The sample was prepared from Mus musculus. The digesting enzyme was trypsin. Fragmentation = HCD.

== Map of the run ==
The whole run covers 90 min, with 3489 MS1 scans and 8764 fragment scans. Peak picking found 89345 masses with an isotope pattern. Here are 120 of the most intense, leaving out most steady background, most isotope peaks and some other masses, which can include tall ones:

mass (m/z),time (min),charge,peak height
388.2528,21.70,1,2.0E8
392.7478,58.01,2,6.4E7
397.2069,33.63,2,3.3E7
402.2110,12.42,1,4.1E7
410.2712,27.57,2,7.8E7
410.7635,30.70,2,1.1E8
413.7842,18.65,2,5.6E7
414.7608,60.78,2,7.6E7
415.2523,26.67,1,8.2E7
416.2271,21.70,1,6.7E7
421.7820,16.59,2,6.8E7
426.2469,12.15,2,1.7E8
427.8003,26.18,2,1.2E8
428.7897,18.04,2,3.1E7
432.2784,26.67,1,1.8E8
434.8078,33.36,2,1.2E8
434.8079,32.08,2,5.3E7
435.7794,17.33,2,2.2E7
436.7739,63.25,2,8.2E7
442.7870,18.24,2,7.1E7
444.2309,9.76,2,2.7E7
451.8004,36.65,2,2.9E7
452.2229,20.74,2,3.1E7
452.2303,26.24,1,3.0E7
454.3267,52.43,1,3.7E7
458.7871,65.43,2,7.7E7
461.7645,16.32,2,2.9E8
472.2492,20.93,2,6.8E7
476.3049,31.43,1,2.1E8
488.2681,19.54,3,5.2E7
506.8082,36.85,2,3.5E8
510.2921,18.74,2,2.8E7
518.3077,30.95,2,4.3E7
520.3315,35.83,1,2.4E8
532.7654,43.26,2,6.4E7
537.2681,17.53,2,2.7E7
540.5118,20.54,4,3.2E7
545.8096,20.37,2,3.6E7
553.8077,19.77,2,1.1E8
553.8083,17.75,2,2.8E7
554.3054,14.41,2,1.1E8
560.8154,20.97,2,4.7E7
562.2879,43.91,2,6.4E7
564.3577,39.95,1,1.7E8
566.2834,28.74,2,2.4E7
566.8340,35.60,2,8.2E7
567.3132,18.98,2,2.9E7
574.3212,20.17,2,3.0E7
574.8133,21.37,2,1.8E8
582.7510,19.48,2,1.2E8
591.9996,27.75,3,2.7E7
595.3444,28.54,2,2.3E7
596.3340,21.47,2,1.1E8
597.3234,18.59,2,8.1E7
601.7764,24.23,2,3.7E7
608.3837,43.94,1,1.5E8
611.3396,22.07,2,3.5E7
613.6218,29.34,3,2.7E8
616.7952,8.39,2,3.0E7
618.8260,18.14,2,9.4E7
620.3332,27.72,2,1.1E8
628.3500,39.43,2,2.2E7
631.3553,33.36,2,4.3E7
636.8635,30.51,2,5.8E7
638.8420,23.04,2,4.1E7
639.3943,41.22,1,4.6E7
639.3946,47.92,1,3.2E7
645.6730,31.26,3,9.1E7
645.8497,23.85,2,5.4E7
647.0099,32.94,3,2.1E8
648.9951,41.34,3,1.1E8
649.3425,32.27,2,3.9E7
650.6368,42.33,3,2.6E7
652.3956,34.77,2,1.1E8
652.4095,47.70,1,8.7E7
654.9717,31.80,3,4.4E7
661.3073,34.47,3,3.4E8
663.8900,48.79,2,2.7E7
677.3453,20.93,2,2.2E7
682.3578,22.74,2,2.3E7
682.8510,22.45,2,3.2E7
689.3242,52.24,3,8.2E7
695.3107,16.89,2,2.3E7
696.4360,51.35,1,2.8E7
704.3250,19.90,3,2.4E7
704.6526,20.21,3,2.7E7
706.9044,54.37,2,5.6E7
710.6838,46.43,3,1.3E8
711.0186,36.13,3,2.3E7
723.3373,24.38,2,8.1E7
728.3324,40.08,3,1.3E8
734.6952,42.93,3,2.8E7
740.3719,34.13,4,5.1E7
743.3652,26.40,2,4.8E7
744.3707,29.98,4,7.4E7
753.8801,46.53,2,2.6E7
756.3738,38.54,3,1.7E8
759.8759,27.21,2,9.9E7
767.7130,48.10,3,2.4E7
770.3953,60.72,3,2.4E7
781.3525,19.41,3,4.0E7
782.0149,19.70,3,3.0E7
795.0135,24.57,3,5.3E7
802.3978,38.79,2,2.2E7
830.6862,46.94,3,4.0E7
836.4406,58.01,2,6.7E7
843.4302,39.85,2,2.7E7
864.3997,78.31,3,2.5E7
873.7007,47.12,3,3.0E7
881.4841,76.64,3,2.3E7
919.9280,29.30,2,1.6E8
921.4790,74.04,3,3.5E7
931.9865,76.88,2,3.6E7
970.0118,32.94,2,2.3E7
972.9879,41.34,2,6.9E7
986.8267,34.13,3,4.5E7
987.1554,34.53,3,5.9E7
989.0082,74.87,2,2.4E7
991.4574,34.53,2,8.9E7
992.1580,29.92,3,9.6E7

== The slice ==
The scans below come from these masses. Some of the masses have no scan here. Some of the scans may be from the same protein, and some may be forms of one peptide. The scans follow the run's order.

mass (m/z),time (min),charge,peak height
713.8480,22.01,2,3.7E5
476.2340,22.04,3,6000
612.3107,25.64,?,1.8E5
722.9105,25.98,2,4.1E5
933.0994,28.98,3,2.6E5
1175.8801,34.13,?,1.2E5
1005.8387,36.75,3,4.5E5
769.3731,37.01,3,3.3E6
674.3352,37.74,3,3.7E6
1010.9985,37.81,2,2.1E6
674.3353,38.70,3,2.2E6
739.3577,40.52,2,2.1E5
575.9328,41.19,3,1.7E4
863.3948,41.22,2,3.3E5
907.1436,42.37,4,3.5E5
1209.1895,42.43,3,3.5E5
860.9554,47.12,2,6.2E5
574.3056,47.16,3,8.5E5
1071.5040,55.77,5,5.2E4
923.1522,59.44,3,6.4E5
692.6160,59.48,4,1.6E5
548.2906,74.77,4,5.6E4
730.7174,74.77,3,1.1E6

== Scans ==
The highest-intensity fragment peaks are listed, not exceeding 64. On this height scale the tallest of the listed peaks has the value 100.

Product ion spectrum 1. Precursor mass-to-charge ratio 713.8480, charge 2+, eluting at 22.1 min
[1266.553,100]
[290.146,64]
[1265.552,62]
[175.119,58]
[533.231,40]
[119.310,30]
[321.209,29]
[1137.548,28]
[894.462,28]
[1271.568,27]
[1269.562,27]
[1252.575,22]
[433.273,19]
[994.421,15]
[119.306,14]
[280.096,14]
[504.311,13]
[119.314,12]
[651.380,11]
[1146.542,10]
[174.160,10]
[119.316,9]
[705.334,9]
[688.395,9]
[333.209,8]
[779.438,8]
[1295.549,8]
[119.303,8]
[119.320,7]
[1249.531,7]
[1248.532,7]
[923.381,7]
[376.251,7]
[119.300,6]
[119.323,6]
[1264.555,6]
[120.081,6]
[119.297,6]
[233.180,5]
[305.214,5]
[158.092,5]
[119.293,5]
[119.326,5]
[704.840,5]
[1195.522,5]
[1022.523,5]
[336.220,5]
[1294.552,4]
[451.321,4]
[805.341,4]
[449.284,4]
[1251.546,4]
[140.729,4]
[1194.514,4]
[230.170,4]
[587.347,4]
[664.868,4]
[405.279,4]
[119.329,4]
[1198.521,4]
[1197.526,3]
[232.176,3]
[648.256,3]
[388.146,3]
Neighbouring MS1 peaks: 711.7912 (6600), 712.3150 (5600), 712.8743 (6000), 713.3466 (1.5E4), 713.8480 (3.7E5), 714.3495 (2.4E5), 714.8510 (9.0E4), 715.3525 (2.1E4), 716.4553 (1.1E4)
Identified fragments:
F immonium 120.081
y1-NH3 158.092
y1 175.119
y2 290.146
tag ion 305.214
y3-NH3 388.146
a1 405.279
b1 433.273
b2 504.311
y4 533.231
y5 648.256
b3 651.380
p-H2O++ 704.840
p-NH3++ 705.334
b4 779.438
b5 894.462
y7 923.381
y8 994.421
b6 1022.523
b7 1137.548
b8 1252.575
Assignment: [TMTpro]-QAFQDQDDR (confidence 0.99)
Source protein: Glucose-fructose oxidoreductase domain-containing protein 1 (Gfod1, Q3UHD2)

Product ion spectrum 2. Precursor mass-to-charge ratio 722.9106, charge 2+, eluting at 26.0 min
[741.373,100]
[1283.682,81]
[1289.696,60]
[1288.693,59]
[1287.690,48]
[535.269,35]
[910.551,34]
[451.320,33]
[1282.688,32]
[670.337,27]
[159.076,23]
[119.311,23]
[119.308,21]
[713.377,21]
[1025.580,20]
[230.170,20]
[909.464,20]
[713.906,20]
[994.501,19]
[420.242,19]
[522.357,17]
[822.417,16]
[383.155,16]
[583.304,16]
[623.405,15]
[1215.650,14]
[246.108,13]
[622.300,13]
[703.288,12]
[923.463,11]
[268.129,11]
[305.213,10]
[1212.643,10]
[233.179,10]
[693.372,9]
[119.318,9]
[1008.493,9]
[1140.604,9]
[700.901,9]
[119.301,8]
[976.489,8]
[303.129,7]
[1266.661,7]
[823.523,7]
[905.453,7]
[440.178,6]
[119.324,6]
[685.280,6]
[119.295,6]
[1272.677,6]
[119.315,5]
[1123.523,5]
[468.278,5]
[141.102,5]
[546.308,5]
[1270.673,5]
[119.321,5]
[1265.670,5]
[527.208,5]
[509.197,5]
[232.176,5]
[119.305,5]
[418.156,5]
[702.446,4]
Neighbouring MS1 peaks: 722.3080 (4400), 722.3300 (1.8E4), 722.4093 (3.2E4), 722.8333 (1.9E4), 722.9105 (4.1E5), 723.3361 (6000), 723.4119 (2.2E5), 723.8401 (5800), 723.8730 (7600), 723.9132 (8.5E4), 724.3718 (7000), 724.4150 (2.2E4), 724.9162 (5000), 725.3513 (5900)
Identified fragments:
tag ion 305.213
b1 420.242
y1 451.320
y2 522.357
b2 535.269
b3 622.300
y3 623.405
p-H2O++ 713.906
b5 822.417
y5 823.523
b6-H2O 905.453
y6 910.551
b6 923.463
b7-H2O 976.489
b7 994.501
y7 1025.580
Assignment: [TMTpro]-DDSVTTAK[TMTpro] (confidence 0.99)
Source protein: Receptor-type tyrosine-protein phosphatase zeta (Ptprz1, B9EKR1)

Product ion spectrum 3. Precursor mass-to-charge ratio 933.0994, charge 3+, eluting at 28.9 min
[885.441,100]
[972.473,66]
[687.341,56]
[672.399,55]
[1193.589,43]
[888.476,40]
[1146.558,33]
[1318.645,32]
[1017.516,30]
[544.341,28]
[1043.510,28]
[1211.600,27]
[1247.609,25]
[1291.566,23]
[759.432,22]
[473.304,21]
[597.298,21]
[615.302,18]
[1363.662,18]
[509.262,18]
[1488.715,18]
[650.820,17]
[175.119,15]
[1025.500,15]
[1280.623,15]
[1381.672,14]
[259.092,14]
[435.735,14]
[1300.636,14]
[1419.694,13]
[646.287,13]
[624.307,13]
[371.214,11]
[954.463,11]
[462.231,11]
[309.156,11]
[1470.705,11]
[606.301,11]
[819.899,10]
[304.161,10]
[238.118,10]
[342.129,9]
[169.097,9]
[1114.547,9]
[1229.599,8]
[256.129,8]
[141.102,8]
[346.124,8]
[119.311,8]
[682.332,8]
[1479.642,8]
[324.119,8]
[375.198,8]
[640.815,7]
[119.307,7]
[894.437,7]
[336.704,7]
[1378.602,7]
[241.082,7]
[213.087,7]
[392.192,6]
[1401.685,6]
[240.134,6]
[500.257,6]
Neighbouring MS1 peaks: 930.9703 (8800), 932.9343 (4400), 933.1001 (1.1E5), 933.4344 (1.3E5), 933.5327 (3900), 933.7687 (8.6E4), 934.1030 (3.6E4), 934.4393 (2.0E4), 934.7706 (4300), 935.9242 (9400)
Identified fragments:
int. PA-CO 141.102
int. PA 169.097
y1 175.119
int. ASP-H2O 238.118
int. PAA 240.134
int. EE-H2O 241.082
int. ASP 256.129
int. EE 259.092
y2 304.161
int. SEE 346.124
y3 375.198
y4 462.231
b2 473.304
b3 544.341
y12-H2O++ 597.298
y12++ 606.301
y13-H3PO4++ 640.815
b4 672.399
y6 687.341
b5 759.432
y8 885.441
b6 888.476
y9-H2O 954.463
y9 972.473
b7 1017.516
y10-H2O 1025.500
y10 1043.510
y11 1114.547
b8 1146.558
y12-H2O 1193.589
y12 1211.600
b9-H2O 1229.599
b9 1247.609
y13-H3PO4 1280.623
b10-H2O 1300.636
b10 1318.645
y13 1378.602
y14-H3PO4 1381.672
b11-H2O 1401.685
b11 1419.694
y14 1479.642
b12-H3PO4 1488.715
Assignment: [TMTpro]-PAAQSEEETATS[Phospho]PAASPTPQSAER (confidence 0.65) or [TMTpro]-PAAQSEEETATSPAAS[Phospho]PTPQSAER (confidence 0.30)
The doubt is over which residue is modified.
Source protein: Eukaryotic translation initiation factor 3 subunit B (Eif3b, Q8JZQ9)

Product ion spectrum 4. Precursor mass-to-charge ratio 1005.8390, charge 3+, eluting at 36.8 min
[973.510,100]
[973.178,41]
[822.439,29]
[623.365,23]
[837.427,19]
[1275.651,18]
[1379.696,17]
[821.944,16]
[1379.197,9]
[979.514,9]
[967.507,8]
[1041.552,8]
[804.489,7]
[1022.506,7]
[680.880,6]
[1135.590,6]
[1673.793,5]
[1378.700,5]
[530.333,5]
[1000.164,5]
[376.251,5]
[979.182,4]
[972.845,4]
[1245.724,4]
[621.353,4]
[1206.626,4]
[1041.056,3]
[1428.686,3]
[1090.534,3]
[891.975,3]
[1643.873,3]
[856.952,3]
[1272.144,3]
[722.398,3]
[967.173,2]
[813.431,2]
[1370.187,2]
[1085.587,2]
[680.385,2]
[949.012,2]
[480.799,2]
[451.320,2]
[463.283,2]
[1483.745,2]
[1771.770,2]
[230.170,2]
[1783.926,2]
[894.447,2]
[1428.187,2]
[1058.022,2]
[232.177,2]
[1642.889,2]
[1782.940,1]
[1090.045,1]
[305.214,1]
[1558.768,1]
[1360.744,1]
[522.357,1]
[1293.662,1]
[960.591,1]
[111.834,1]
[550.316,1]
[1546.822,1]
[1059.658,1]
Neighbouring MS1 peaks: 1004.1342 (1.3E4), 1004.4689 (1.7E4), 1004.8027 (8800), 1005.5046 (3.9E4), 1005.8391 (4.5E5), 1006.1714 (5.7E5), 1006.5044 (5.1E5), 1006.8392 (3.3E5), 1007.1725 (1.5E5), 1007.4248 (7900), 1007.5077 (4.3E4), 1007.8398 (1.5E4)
Identified fragments:
tag ion 305.214
b1 376.251
y1 451.320
b2 463.283
y6++ 480.799
y2 522.357
y7++ 530.333
b3 550.316
b4 621.353
y9++ 623.365
y10++ 680.385
b5 722.398
y5 804.489
y13-NH3++ 813.431
y13++ 821.944
y13++ iso1 822.439
b6 837.427
y15-H3PO4++ 891.975
b7 894.447
y6 960.591
p-H3PO4+++ 973.178
p-H3PO4+++ iso1 973.510
p-NH3+++ 1000.164
b8 1022.506
y18-H3PO4++ 1041.056
y18-H3PO4++ iso1 1041.552
y7 1059.658
y18++ 1090.045
b9 1135.590
b10 1206.626
y9 1245.724
b11-H3PO4 1275.651
b14-H3PO4 1558.768
y13 1642.889
y15-H3PO4 1782.940
Assignment: [TMTpro]-ASSATDGQLAS[Phospho]PGENGEVRPGQAK[TMTpro] (confidence 0.99)
Source protein: Protein kinase C epsilon type (Prkce, P16054)

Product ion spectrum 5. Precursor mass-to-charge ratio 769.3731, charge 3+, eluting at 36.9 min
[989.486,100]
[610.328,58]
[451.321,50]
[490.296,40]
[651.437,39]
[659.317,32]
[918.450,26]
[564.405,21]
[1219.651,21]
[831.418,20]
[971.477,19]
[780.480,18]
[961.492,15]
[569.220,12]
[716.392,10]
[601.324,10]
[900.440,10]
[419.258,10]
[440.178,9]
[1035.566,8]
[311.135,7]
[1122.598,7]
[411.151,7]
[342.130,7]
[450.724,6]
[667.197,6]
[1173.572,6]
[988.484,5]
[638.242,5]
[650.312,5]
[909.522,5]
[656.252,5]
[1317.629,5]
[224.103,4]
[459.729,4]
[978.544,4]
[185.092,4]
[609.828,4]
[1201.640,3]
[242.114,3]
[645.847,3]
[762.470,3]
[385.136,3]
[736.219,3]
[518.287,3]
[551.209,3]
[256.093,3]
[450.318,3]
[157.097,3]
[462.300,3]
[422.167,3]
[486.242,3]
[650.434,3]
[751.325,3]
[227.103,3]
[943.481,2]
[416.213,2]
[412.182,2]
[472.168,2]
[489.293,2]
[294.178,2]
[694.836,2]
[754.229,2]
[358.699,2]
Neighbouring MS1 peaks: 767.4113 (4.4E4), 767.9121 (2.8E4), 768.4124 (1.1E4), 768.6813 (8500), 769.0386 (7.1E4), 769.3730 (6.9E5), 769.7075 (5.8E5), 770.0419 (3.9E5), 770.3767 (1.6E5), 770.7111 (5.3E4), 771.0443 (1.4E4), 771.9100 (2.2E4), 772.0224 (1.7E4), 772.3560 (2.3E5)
Identified fragments: none
Assignment: unidentified

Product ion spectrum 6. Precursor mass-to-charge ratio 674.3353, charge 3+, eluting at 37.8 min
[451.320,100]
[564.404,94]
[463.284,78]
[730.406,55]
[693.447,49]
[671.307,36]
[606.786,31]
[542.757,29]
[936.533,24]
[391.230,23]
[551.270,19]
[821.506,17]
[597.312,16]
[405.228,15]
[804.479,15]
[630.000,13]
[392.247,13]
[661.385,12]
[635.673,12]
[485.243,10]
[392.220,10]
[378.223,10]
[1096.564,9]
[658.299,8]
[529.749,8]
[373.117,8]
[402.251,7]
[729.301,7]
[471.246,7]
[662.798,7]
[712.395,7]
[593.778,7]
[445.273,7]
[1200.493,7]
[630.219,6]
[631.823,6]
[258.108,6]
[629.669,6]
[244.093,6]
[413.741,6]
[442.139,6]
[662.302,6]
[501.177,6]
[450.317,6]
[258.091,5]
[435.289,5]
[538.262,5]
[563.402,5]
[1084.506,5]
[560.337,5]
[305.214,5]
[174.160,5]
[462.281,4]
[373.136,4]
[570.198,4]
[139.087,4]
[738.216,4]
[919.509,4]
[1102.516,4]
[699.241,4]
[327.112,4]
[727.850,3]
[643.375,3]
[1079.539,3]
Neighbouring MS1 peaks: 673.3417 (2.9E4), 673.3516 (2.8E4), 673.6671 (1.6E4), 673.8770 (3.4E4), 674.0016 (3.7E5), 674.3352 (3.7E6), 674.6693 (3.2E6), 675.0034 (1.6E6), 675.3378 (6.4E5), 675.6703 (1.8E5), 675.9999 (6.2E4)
Identified fragments:
int. DQ 244.093
int. PC[Carbamidomethyl] 258.091
int. QE 258.108
tag ion 305.214
int. PC[Carbamidomethyl]D 373.117
int. DQE 373.136
b1 392.247
y4-H2O++ 402.251
a2 435.289
b2-H2O 445.273
y1 451.320
b2 463.284
int. PC[Carbamidomethyl]DQ 501.177
b3 560.337
y2 564.404
y7++ 597.312
int. PC[Carbamidomethyl]DQE 630.219
y8-H3PO4++ 631.823
b4-H2O 643.375
b4 661.385
y3 693.447
b5-H3PO4 730.406
int. PTS[Phospho]PC[Carbamidomethyl]D 738.216
y4-NH3 804.479
y4 821.506
y5-NH3 919.509
y5 936.533
y6-NH3 1079.539
y6 1096.564
b8-H3PO4 1102.516
b8 1200.493
Assignment: [TMTpro]-SAPTS[Phospho]PC[Carbamidomethyl]DQELK[TMTpro] (confidence 0.99)
Source protein: Protein kinase C epsilon type (Prkce, P16054)

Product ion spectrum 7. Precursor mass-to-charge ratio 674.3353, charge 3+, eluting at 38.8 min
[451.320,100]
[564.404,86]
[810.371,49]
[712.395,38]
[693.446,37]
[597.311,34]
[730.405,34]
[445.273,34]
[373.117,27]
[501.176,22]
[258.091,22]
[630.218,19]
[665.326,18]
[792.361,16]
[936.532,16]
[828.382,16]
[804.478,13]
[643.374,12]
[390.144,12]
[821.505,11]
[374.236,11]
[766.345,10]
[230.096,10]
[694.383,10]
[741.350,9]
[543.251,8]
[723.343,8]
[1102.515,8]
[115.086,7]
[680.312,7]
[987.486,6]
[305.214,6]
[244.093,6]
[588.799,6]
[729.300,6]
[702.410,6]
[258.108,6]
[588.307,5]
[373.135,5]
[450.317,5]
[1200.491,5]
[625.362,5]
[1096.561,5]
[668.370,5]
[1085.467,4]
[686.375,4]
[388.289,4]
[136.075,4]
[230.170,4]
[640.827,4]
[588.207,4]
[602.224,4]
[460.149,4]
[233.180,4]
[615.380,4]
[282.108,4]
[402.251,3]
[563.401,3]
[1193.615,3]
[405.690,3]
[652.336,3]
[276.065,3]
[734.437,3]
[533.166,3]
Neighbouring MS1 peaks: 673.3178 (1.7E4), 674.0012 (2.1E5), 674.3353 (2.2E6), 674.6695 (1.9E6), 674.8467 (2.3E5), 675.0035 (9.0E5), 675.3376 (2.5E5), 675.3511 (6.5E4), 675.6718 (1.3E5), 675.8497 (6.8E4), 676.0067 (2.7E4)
Same precursor as scan 6. A modification may sit on another residue here, which would move the fragments between the two sites. The peaks in common include scan 6's b8, y1, y2, y3, y4, y5, y6 and y7++.
Identified fragments:
int. PC[Carbamidomethyl]-CO 230.096
int. DQ 244.093
int. PC[Carbamidomethyl] 258.091
int. QE 258.108
int. C[Carbamidomethyl]D 276.065
tag ion 305.214
int. PC[Carbamidomethyl]D 373.117
int. DQE 373.135
y4-H2O++ 402.251
b2-H3PO4 445.273
y1 451.320
int. SPC[Carbamidomethyl]D 460.149
int. PC[Carbamidomethyl]DQ 501.176
int. C[Carbamidomethyl]DQE 533.166
b2 543.251
y2 564.404
y7-H2O++ 588.307
y7-NH3++ 588.799
y7++ 597.311
int. PC[Carbamidomethyl]DQE 630.218
y8++ 640.827
b4-H3PO4 643.374
y3 693.446
b4-H2O 723.343
b5-H3PO4 730.405
b4 741.350
y4-NH3 804.478
b5-H2O 810.371
y4 821.505
b5 828.382
y5 936.532
b7-H3PO4 987.486
b7 1085.467
y6 1096.561
b8-H3PO4 1102.515
y7 1193.615
b8 1200.491
Assignment: [TMTpro]-S[Phospho]APTSPC[Carbamidomethyl]DQELK[TMTpro] (confidence 0.98)
Source protein: Protein kinase C epsilon type (Prkce, P16054)

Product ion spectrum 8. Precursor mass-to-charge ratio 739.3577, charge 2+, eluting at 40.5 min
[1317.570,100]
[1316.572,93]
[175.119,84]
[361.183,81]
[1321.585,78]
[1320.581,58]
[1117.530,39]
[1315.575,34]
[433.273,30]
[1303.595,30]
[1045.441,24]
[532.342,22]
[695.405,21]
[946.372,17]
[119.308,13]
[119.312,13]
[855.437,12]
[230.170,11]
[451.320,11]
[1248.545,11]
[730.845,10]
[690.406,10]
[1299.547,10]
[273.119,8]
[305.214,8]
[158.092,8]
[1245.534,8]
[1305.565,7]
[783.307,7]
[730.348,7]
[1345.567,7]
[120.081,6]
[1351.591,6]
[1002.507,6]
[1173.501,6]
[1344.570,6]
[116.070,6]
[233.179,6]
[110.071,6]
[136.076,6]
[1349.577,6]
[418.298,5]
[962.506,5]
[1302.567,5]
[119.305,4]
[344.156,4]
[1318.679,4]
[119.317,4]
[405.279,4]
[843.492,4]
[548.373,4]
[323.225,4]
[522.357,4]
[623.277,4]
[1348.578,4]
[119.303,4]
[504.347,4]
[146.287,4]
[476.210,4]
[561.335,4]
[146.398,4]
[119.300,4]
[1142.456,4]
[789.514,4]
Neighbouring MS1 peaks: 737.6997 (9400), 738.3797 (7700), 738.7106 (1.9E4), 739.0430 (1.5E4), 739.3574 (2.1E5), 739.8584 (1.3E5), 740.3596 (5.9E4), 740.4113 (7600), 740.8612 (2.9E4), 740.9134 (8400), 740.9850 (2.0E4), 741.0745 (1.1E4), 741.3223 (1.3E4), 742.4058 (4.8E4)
Identified fragments:
F immonium 120.081
Y immonium 136.076
y1-NH3 158.092
y1 175.119
y2-NH3 273.119
tag ion 305.214
y3-NH3 344.156
y3 361.183
a1 405.279
b1 433.273
y4 476.210
a2 504.347
b2 532.342
y5 623.277
b3 695.405
p-H2O++ 730.348
p-NH3++ 730.845
y6 783.307
b4 855.437
y7 946.372
b5 1002.507
y8 1045.441
b6 1117.530
b8 1303.595
Assignment: [TMTpro]-QVYC[Carbamidomethyl]FDADR (confidence 0.99)
Source protein: Receptor-type tyrosine-protein phosphatase zeta (Ptprz1, B9EKR1)

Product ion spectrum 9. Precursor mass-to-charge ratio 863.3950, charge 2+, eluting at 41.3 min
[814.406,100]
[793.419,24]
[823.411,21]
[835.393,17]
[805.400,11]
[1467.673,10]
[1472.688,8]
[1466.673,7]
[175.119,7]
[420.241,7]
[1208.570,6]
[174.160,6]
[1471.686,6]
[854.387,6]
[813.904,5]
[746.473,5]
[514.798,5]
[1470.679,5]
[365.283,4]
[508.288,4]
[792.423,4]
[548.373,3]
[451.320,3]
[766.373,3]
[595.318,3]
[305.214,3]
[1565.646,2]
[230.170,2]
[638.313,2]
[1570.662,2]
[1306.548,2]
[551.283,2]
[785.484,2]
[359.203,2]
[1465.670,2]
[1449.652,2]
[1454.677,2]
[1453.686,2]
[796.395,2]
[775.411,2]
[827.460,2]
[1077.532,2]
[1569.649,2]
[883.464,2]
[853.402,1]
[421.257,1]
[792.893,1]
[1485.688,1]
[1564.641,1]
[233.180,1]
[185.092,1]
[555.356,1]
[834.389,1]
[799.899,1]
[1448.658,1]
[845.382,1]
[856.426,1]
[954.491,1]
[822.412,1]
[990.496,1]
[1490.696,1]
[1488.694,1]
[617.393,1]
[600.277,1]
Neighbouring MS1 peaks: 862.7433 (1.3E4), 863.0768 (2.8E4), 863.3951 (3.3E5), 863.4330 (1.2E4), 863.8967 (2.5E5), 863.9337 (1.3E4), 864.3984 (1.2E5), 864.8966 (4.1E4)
Identified fragments:
y1 175.119
tag ion 305.214
b1 420.241
y3 421.257
y4 508.288
b2 551.283
y5 595.318
b3 638.313
b4 766.373
y7-H2O 775.411
y7 793.419
p-H3PO4++ 814.406
b5-H3PO4 835.393
p-H2O++ 854.387
y9-H3PO4 990.496
y10-H3PO4 1077.532
y11-H3PO4 1208.570
y11 1306.548
b11-H3PO4 1453.686
b11-H3PO4 iso1 1454.677
Assignment: [TMTpro]-DMSQS[Phospho]PTSSFVR (confidence 0.98)
Source protein: Dedicator of cytokinesis protein 10 (Dock10, Q8BZN6)

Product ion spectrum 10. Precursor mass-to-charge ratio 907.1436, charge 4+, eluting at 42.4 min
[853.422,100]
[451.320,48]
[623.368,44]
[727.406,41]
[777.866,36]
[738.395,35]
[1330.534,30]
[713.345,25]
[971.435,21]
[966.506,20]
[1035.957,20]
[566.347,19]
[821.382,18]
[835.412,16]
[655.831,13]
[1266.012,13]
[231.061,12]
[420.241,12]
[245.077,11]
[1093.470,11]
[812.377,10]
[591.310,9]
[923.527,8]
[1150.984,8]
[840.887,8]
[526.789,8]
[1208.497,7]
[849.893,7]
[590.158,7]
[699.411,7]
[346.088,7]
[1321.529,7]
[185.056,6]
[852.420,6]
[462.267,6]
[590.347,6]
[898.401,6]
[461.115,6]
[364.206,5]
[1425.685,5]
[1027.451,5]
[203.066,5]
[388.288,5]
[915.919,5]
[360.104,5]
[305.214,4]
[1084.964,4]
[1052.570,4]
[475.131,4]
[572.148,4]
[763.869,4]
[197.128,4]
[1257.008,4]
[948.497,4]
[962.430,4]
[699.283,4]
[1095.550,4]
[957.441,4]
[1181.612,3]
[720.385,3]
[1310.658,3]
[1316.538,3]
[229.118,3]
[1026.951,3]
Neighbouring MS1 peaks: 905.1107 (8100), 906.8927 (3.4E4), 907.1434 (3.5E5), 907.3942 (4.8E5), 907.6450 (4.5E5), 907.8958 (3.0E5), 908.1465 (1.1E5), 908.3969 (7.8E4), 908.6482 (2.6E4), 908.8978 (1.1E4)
Identified fragments:
int. PV 197.128
int. DD-CO 203.066
int. VE 229.118
int. DD 231.061
int. ED 245.077
tag ion 305.214
int. DDD 346.088
int. EDD 360.104
b4++ 364.206
b1 420.241
y1 451.320
int. DDDD 461.115
b6++ 462.267
int. EDDD 475.131
b7++ 526.789
y2 566.347
b3 590.347
b8++ 591.310
y3 623.368
b9++ 655.831
int. PVEEED 699.283
a4 699.411
b10++ 713.345
y4-H2O 720.385
b4 727.406
y4 738.395
b11++ 777.866
b12-H2O++ 812.377
b12++ 821.382
y5-H2O 835.412
b13-H2O++ 840.887
b13++ 849.893
y5 853.422
b14-H2O++ 898.401
b6 923.527
y6-H2O 948.497
b15-H2O++ 962.430
y6 966.506
b15++ 971.435
b16-H2O++ 1026.951
b16-NH3++ 1027.451
b16++ 1035.957
b7 1052.570
b17-NH3++ 1084.964
b17++ 1093.470
y7 1095.550
b18++ 1150.984
b8 1181.612
b19++ 1208.497
b20-H2O++ 1257.008
b20++ 1266.012
b9 1310.658
b21-H2O++ 1321.529
b21++ 1330.534
b10 1425.685
Assignment: [TMTpro]-DLGHPVEEEDESGDQEDDDDEIDDGDK[TMTpro] (confidence 0.99)
Source protein: General vesicular transport factor p115 (Uso1, Q9Z1Z0)

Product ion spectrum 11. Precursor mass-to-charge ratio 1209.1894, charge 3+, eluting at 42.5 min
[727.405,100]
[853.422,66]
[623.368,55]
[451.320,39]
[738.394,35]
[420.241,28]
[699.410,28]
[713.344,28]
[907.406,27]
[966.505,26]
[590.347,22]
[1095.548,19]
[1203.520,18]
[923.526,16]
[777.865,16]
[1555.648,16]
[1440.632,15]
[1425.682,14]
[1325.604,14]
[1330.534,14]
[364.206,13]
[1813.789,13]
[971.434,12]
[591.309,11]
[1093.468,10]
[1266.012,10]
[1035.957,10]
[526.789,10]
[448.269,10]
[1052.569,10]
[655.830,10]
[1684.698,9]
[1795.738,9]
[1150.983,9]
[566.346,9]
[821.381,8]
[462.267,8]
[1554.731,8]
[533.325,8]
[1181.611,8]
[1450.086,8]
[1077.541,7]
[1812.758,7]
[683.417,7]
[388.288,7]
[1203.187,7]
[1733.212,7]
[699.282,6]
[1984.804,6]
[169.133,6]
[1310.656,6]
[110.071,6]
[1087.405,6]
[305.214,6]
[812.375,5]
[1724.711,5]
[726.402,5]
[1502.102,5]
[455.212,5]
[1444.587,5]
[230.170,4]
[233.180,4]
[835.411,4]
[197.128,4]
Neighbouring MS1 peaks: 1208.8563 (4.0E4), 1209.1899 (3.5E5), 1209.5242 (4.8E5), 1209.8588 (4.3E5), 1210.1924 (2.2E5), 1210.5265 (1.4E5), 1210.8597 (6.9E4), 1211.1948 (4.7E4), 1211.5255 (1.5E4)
The same neutral mass as scan 10, in a different charge state and at about the same time. Recurring here: scan 10's b21++, y1, y2, y3, y4, y5, y6 and y7.
Identified fragments:
H immonium 110.071
int. PV-CO 169.133
int. PV 197.128
tag ion 305.214
b4++ 364.206
b1 420.241
y1 451.320
int. PVEE 455.212
b6++ 462.267
b7++ 526.789
b2 533.325
y2 566.346
b3 590.347
b8++ 591.309
y3 623.368
b9++ 655.830
int. PVEEED 699.282
a4 699.410
b10++ 713.344
b4 727.405
y4 738.394
b11++ 777.865
b12-H2O++ 812.375
b12++ 821.381
y5-H2O 835.411
y5 853.422
b14++ 907.406
b6 923.526
y6 966.505
b15++ 971.434
b16++ 1035.957
b7 1052.569
y7-H2O 1077.541
b17++ 1093.468
y7 1095.548
b18++ 1150.983
b8 1181.611
p-H2O+++ 1203.187
p-NH3+++ 1203.520
b20++ 1266.012
b9 1310.656
y9 1325.604
b21++ 1330.534
b10 1425.682
y10 1440.632
b23++ 1444.587
y23++ 1450.086
b24++ 1502.102
b11 1554.731
y11 1555.648
y12 1684.698
y13-NH3 1795.738
y13 1812.758
b14 1813.789
y15 1984.804
Assignment: [TMTpro]-DLGHPVEEEDESGDQEDDDDEIDDGDK[TMTpro] (confidence 0.99)
Source protein: General vesicular transport factor p115 (Uso1, Q9Z1Z0)

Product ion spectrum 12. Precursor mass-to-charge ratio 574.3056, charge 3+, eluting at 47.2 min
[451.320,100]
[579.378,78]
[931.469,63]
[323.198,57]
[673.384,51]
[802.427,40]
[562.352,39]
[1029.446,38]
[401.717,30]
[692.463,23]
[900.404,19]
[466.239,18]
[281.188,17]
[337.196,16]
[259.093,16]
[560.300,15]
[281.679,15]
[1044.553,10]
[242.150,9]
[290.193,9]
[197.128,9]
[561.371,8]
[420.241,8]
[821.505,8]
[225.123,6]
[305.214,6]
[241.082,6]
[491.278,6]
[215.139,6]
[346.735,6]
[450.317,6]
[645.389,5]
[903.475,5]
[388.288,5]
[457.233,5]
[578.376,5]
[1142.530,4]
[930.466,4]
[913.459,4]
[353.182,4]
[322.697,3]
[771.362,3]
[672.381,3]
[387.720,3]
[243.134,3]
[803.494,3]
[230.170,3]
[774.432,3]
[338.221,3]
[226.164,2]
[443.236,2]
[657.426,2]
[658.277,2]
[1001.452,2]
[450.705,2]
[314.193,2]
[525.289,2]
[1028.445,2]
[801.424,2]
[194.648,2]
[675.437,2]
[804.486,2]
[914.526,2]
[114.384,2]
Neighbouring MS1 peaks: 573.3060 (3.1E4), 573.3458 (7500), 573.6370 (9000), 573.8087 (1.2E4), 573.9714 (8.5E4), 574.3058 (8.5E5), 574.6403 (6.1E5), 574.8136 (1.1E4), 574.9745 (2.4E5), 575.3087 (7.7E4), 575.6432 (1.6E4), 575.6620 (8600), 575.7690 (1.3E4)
Identified fragments:
int. LE-CO 215.139
int. LE-H2O 225.123
y1++ 226.164
int. EE-H2O 241.082
int. LQ 242.150
int. LE 243.134
int. EE 259.093
y2-NH3++ 281.679
y2++ 290.193
tag ion 305.214
y3-NH3++ 338.221
y3++ 346.735
b1 420.241
y1 451.320
b2 491.278
b3-H3PO4 560.300
y2-H2O 561.371
y2-NH3 562.352
y2 579.378
b3 658.277
b4-H3PO4 673.384
y3-NH3 675.437
y3 692.463
b4 771.362
b5-H3PO4 802.427
y4-H2O 803.494
y4-NH3 804.486
y4 821.505
b5 900.404
b6-H3PO4 931.469
a6 1001.452
b6 1029.446
b7-H3PO4 1044.553
b7 1142.530
Assignment: [TMTpro]-DAS[Phospho]LEELQK[TMTpro] (confidence 0.99)
Source protein: Stathmin-3 (Stmn3, O70166)

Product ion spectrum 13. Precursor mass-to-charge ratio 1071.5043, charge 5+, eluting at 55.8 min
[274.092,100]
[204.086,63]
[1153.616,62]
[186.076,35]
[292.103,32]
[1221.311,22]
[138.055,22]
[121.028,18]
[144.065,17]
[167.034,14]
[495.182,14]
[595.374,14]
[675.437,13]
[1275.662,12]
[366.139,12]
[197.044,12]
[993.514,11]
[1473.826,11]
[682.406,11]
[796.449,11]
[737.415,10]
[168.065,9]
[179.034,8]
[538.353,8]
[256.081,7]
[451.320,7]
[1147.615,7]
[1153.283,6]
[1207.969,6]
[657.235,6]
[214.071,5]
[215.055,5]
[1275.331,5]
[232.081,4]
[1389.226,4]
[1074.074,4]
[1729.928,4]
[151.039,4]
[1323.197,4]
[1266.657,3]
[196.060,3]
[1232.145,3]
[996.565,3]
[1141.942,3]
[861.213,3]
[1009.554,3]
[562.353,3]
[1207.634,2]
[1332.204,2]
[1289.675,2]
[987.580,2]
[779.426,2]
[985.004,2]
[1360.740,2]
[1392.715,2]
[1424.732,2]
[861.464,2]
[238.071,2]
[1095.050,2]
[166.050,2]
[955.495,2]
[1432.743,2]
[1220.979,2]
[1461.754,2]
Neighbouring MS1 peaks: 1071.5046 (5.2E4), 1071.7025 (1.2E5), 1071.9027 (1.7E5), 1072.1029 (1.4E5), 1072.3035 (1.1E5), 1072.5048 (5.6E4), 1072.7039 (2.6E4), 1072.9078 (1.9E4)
Identified fragments:
ox HexNAc fragment 138.055
ox HexNAc fragment 144.065
ox HexNAc-2H2O 168.065
ox HexNAc-H2O 186.076
ox HexNAc 204.086
ox NeuAc-H2O 274.092
ox NeuAc 292.103
ox HexHexNAc 366.139
y1 451.320
y2 538.353
b3 562.353
y3 595.374
ox HexHexNAcNeuAc 657.235
b4 675.437
y4 682.406
y5-NH3 779.426
y5 796.449
y17-NH3++ 985.004
b7 987.580
y17++ 993.514
y7 996.565
b17++ 1009.554
b18++ 1074.074
Y0+++ 1153.616
Y1+++ 1221.311
b22++ 1232.145
b23-H2O++ 1266.657
b23++ 1275.662
b24-H2O++ 1323.197
b24++ 1332.204
b11 1360.740
b25++ 1389.226
y25++ 1392.715
y12-NH3 1424.732
b26++ 1432.743
b12 1473.826
Y0++ 1729.928
Assignment: [TMTpro]-GISLPSQTGTNLPPHNVEGTSASLNSGSK[TMTpro] and O-linked sugar of composition HexNAc2Hex2NeuAc4 (+1894.646 Da), position not fixed by the fragments (confidence 0.90)
Source protein: Receptor-type tyrosine-protein phosphatase zeta (Ptprz1, B9EKR1)

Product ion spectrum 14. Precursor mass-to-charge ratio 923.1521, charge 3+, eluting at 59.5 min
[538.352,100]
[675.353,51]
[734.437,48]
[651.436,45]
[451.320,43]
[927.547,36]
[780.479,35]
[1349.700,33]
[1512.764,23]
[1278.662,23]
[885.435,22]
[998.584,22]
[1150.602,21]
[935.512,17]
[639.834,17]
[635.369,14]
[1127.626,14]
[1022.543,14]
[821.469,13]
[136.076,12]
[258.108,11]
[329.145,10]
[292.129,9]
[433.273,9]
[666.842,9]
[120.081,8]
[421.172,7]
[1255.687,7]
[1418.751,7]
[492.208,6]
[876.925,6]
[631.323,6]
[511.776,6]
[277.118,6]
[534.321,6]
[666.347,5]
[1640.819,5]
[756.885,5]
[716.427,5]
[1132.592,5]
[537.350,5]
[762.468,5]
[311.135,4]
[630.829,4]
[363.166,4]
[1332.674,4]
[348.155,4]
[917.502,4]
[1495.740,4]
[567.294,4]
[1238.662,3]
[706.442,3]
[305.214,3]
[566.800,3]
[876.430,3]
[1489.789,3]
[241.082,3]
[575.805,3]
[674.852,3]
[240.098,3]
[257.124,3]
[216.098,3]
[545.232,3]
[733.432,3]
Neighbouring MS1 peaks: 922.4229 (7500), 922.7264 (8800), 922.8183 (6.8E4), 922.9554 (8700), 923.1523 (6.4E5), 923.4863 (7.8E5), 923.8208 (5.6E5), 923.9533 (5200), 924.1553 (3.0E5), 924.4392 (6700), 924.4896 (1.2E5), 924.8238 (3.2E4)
Identified fragments:
F immonium 120.081
Y immonium 136.076
int. SQ 216.098
int. QE-H2O 240.098
int. QQ 257.124
int. QE 258.108
int. FE 277.118
int. YQ 292.129
tag ion 305.214
int. QEA-H2O 311.135
int. QEA 329.145
int. EAF 348.155
int. QAY 363.166
int. YQE 421.172
b1 433.273
y1 451.320
int. AYQE 492.208
b2 534.321
y2 538.352
b3 635.369
y3 651.436
a4 706.442
b4-H2O 716.427
b4 734.437
y4-H2O 762.468
y4 780.479
b5 821.469
b6-H2O 917.502
y5 927.547
b6 935.512
y6 998.584
b7 1022.543
y7 1127.626
b8-H2O 1132.592
b8 1150.602
y8-NH3 1238.662
y8 1255.687
b9 1278.662
b10-NH3 1332.674
b10 1349.700
y9 1418.751
y10 1489.789
b11-NH3 1495.740
b11 1512.764
b12 1640.819
Assignment: [TMTpro]-QTTVSNSQQAYQEAFEISK[TMTpro] (confidence 0.99)
Source protein: 14-3-3 protein beta/alpha (Ywhab, Q9CQV8)

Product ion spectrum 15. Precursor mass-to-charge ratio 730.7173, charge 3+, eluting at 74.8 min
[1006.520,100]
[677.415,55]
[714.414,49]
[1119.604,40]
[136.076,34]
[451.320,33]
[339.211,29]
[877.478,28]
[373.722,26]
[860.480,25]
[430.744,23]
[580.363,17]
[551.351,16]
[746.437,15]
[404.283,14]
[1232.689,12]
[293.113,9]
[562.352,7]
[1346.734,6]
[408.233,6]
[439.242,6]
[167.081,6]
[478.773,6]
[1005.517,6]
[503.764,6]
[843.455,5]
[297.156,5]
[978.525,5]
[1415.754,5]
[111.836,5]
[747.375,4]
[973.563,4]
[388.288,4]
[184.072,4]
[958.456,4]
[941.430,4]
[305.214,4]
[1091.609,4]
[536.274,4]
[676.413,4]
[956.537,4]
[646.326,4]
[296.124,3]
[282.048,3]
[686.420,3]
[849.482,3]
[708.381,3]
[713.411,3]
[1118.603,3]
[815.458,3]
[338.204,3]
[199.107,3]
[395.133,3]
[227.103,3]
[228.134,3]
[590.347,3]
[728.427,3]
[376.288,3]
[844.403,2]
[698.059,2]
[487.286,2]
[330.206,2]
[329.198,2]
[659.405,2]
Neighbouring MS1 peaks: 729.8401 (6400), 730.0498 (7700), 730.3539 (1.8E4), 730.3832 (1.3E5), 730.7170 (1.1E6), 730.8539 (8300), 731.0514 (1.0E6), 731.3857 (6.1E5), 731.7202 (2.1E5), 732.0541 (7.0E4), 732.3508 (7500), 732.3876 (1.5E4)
Identified fragments:
Y immonium 136.076
int. PE-CO 199.107
int. PE 227.103
int. LN 228.134
int. NS[Phospho] 282.048
int. YE 293.113
tag ion 305.214
y3-H2O++ 330.206
y3++ 339.211
y4-H3PO4++ 373.722
a1 376.288
int. LNS[Phospho] 395.133
b1 404.283
y5-H3PO4++ 430.744
y1 451.320
y6-H3PO4++ 487.286
y6++ 536.274
b2 551.351
y2-H2O 562.352
y2 580.363
y3-H2O 659.405
y3 677.415
a3 686.420
p-H3PO4+++ 698.059
b3 714.414
y4-H3PO4 746.437
a4 849.482
y5-H3PO4 860.480
b4 877.478
y5-NH3 941.430
y5 958.456
y6-H3PO4 973.563
a5 978.525
b5 1006.520
a6 1091.609
b6 1119.604
b7 1232.689
b8 1346.734
b9-H3PO4 1415.754
Assignment: [TMTpro]-VFYYEILNS[Phospho]PEK[TMTpro] (confidence 0.99)
Source protein: 14-3-3 protein beta/alpha (Ywhab, Q9CQV8) (or a close relative)

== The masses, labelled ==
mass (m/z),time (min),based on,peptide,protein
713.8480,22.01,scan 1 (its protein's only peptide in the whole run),[TMTpro]-QAFQDQDDR,Gfod1 (rests on one peptide)
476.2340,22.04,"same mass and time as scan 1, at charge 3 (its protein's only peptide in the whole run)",[TMTpro]-QAFQDQDDR,Gfod1 (rests on one peptide)
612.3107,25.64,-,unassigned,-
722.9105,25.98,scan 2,[TMTpro]-DDSVTTAK[TMTpro],Ptprz1
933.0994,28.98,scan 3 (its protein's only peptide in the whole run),[TMTpro]-PAAQSEEETATS[Phospho]PAASPTPQSAER (site uncertain),Eif3b (rests on one peptide)
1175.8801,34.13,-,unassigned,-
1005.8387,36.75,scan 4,[TMTpro]-ASSATDGQLAS[Phospho]PGENGEVRPGQAK[TMTpro],Prkce
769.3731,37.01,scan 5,unassigned,-
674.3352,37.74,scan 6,[TMTpro]-SAPTS[Phospho]PC[Carbamidomethyl]DQELK[TMTpro],Prkce
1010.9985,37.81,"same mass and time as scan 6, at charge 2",[TMTpro]-SAPTS[Phospho]PC[Carbamidomethyl]DQELK[TMTpro],Prkce
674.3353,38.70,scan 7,[TMTpro]-S[Phospho]APTSPC[Carbamidomethyl]DQELK[TMTpro],Prkce
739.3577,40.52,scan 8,[TMTpro]-QVYC[Carbamidomethyl]FDADR,Ptprz1
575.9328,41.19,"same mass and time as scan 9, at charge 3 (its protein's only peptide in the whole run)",[TMTpro]-DMSQS[Phospho]PTSSFVR,Dock10 (rests on one peptide)
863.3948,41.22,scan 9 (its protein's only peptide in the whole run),[TMTpro]-DMSQS[Phospho]PTSSFVR,Dock10 (rests on one peptide)
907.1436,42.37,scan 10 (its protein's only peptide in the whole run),[TMTpro]-DLGHPVEEEDESGDQEDDDDEIDDGDK[TMTpro],Uso1 (rests on one peptide)
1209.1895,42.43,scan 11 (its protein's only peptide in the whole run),[TMTpro]-DLGHPVEEEDESGDQEDDDDEIDDGDK[TMTpro],Uso1 (rests on one peptide)
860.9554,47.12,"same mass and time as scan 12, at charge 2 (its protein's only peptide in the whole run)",[TMTpro]-DAS[Phospho]LEELQK[TMTpro],Stmn3 (rests on one peptide)
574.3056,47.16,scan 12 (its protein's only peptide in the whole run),[TMTpro]-DAS[Phospho]LEELQK[TMTpro],Stmn3 (rests on one peptide)
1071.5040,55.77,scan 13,[TMTpro]-GISLPSQTGTNLPPHNVEGTSASLNSGSK[TMTpro] with O-linked sugar of composition HexNAc2Hex2NeuAc4 (+1894.646 Da) (unlocalised),Ptprz1
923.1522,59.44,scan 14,[TMTpro]-QTTVSNSQQAYQEAFEISK[TMTpro],Ywhab
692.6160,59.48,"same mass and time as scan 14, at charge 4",[TMTpro]-QTTVSNSQQAYQEAFEISK[TMTpro],Ywhab
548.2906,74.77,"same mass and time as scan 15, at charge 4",[TMTpro]-VFYYEILNS[Phospho]PEK[TMTpro],Ywhab (or a close relative)
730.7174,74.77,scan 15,[TMTpro]-VFYYEILNS[Phospho]PEK[TMTpro],Ywhab (or a close relative)

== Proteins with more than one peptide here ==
- Scans 2, 8 and 13: 3 peptides of Receptor-type tyrosine-protein phosphatase zeta (Ptprz1, B9EKR1). These scans cover residues 154-162, 515-543 and 1392-1399 of its 2312 residues.
- Scans 4, 6 and 7: 2 peptides of Protein kinase C epsilon type (Prkce, P16054). These scans cover residues 346-357 and 378-401 of its 737 residues.
- Scans 14 and 15: 2 peptides of 14-3-3 protein beta/alpha (Ywhab, Q9CQV8). These scans cover residues 141-159 and 178-189 of its 246 residues. 1 of the peptides could also come from a close relative.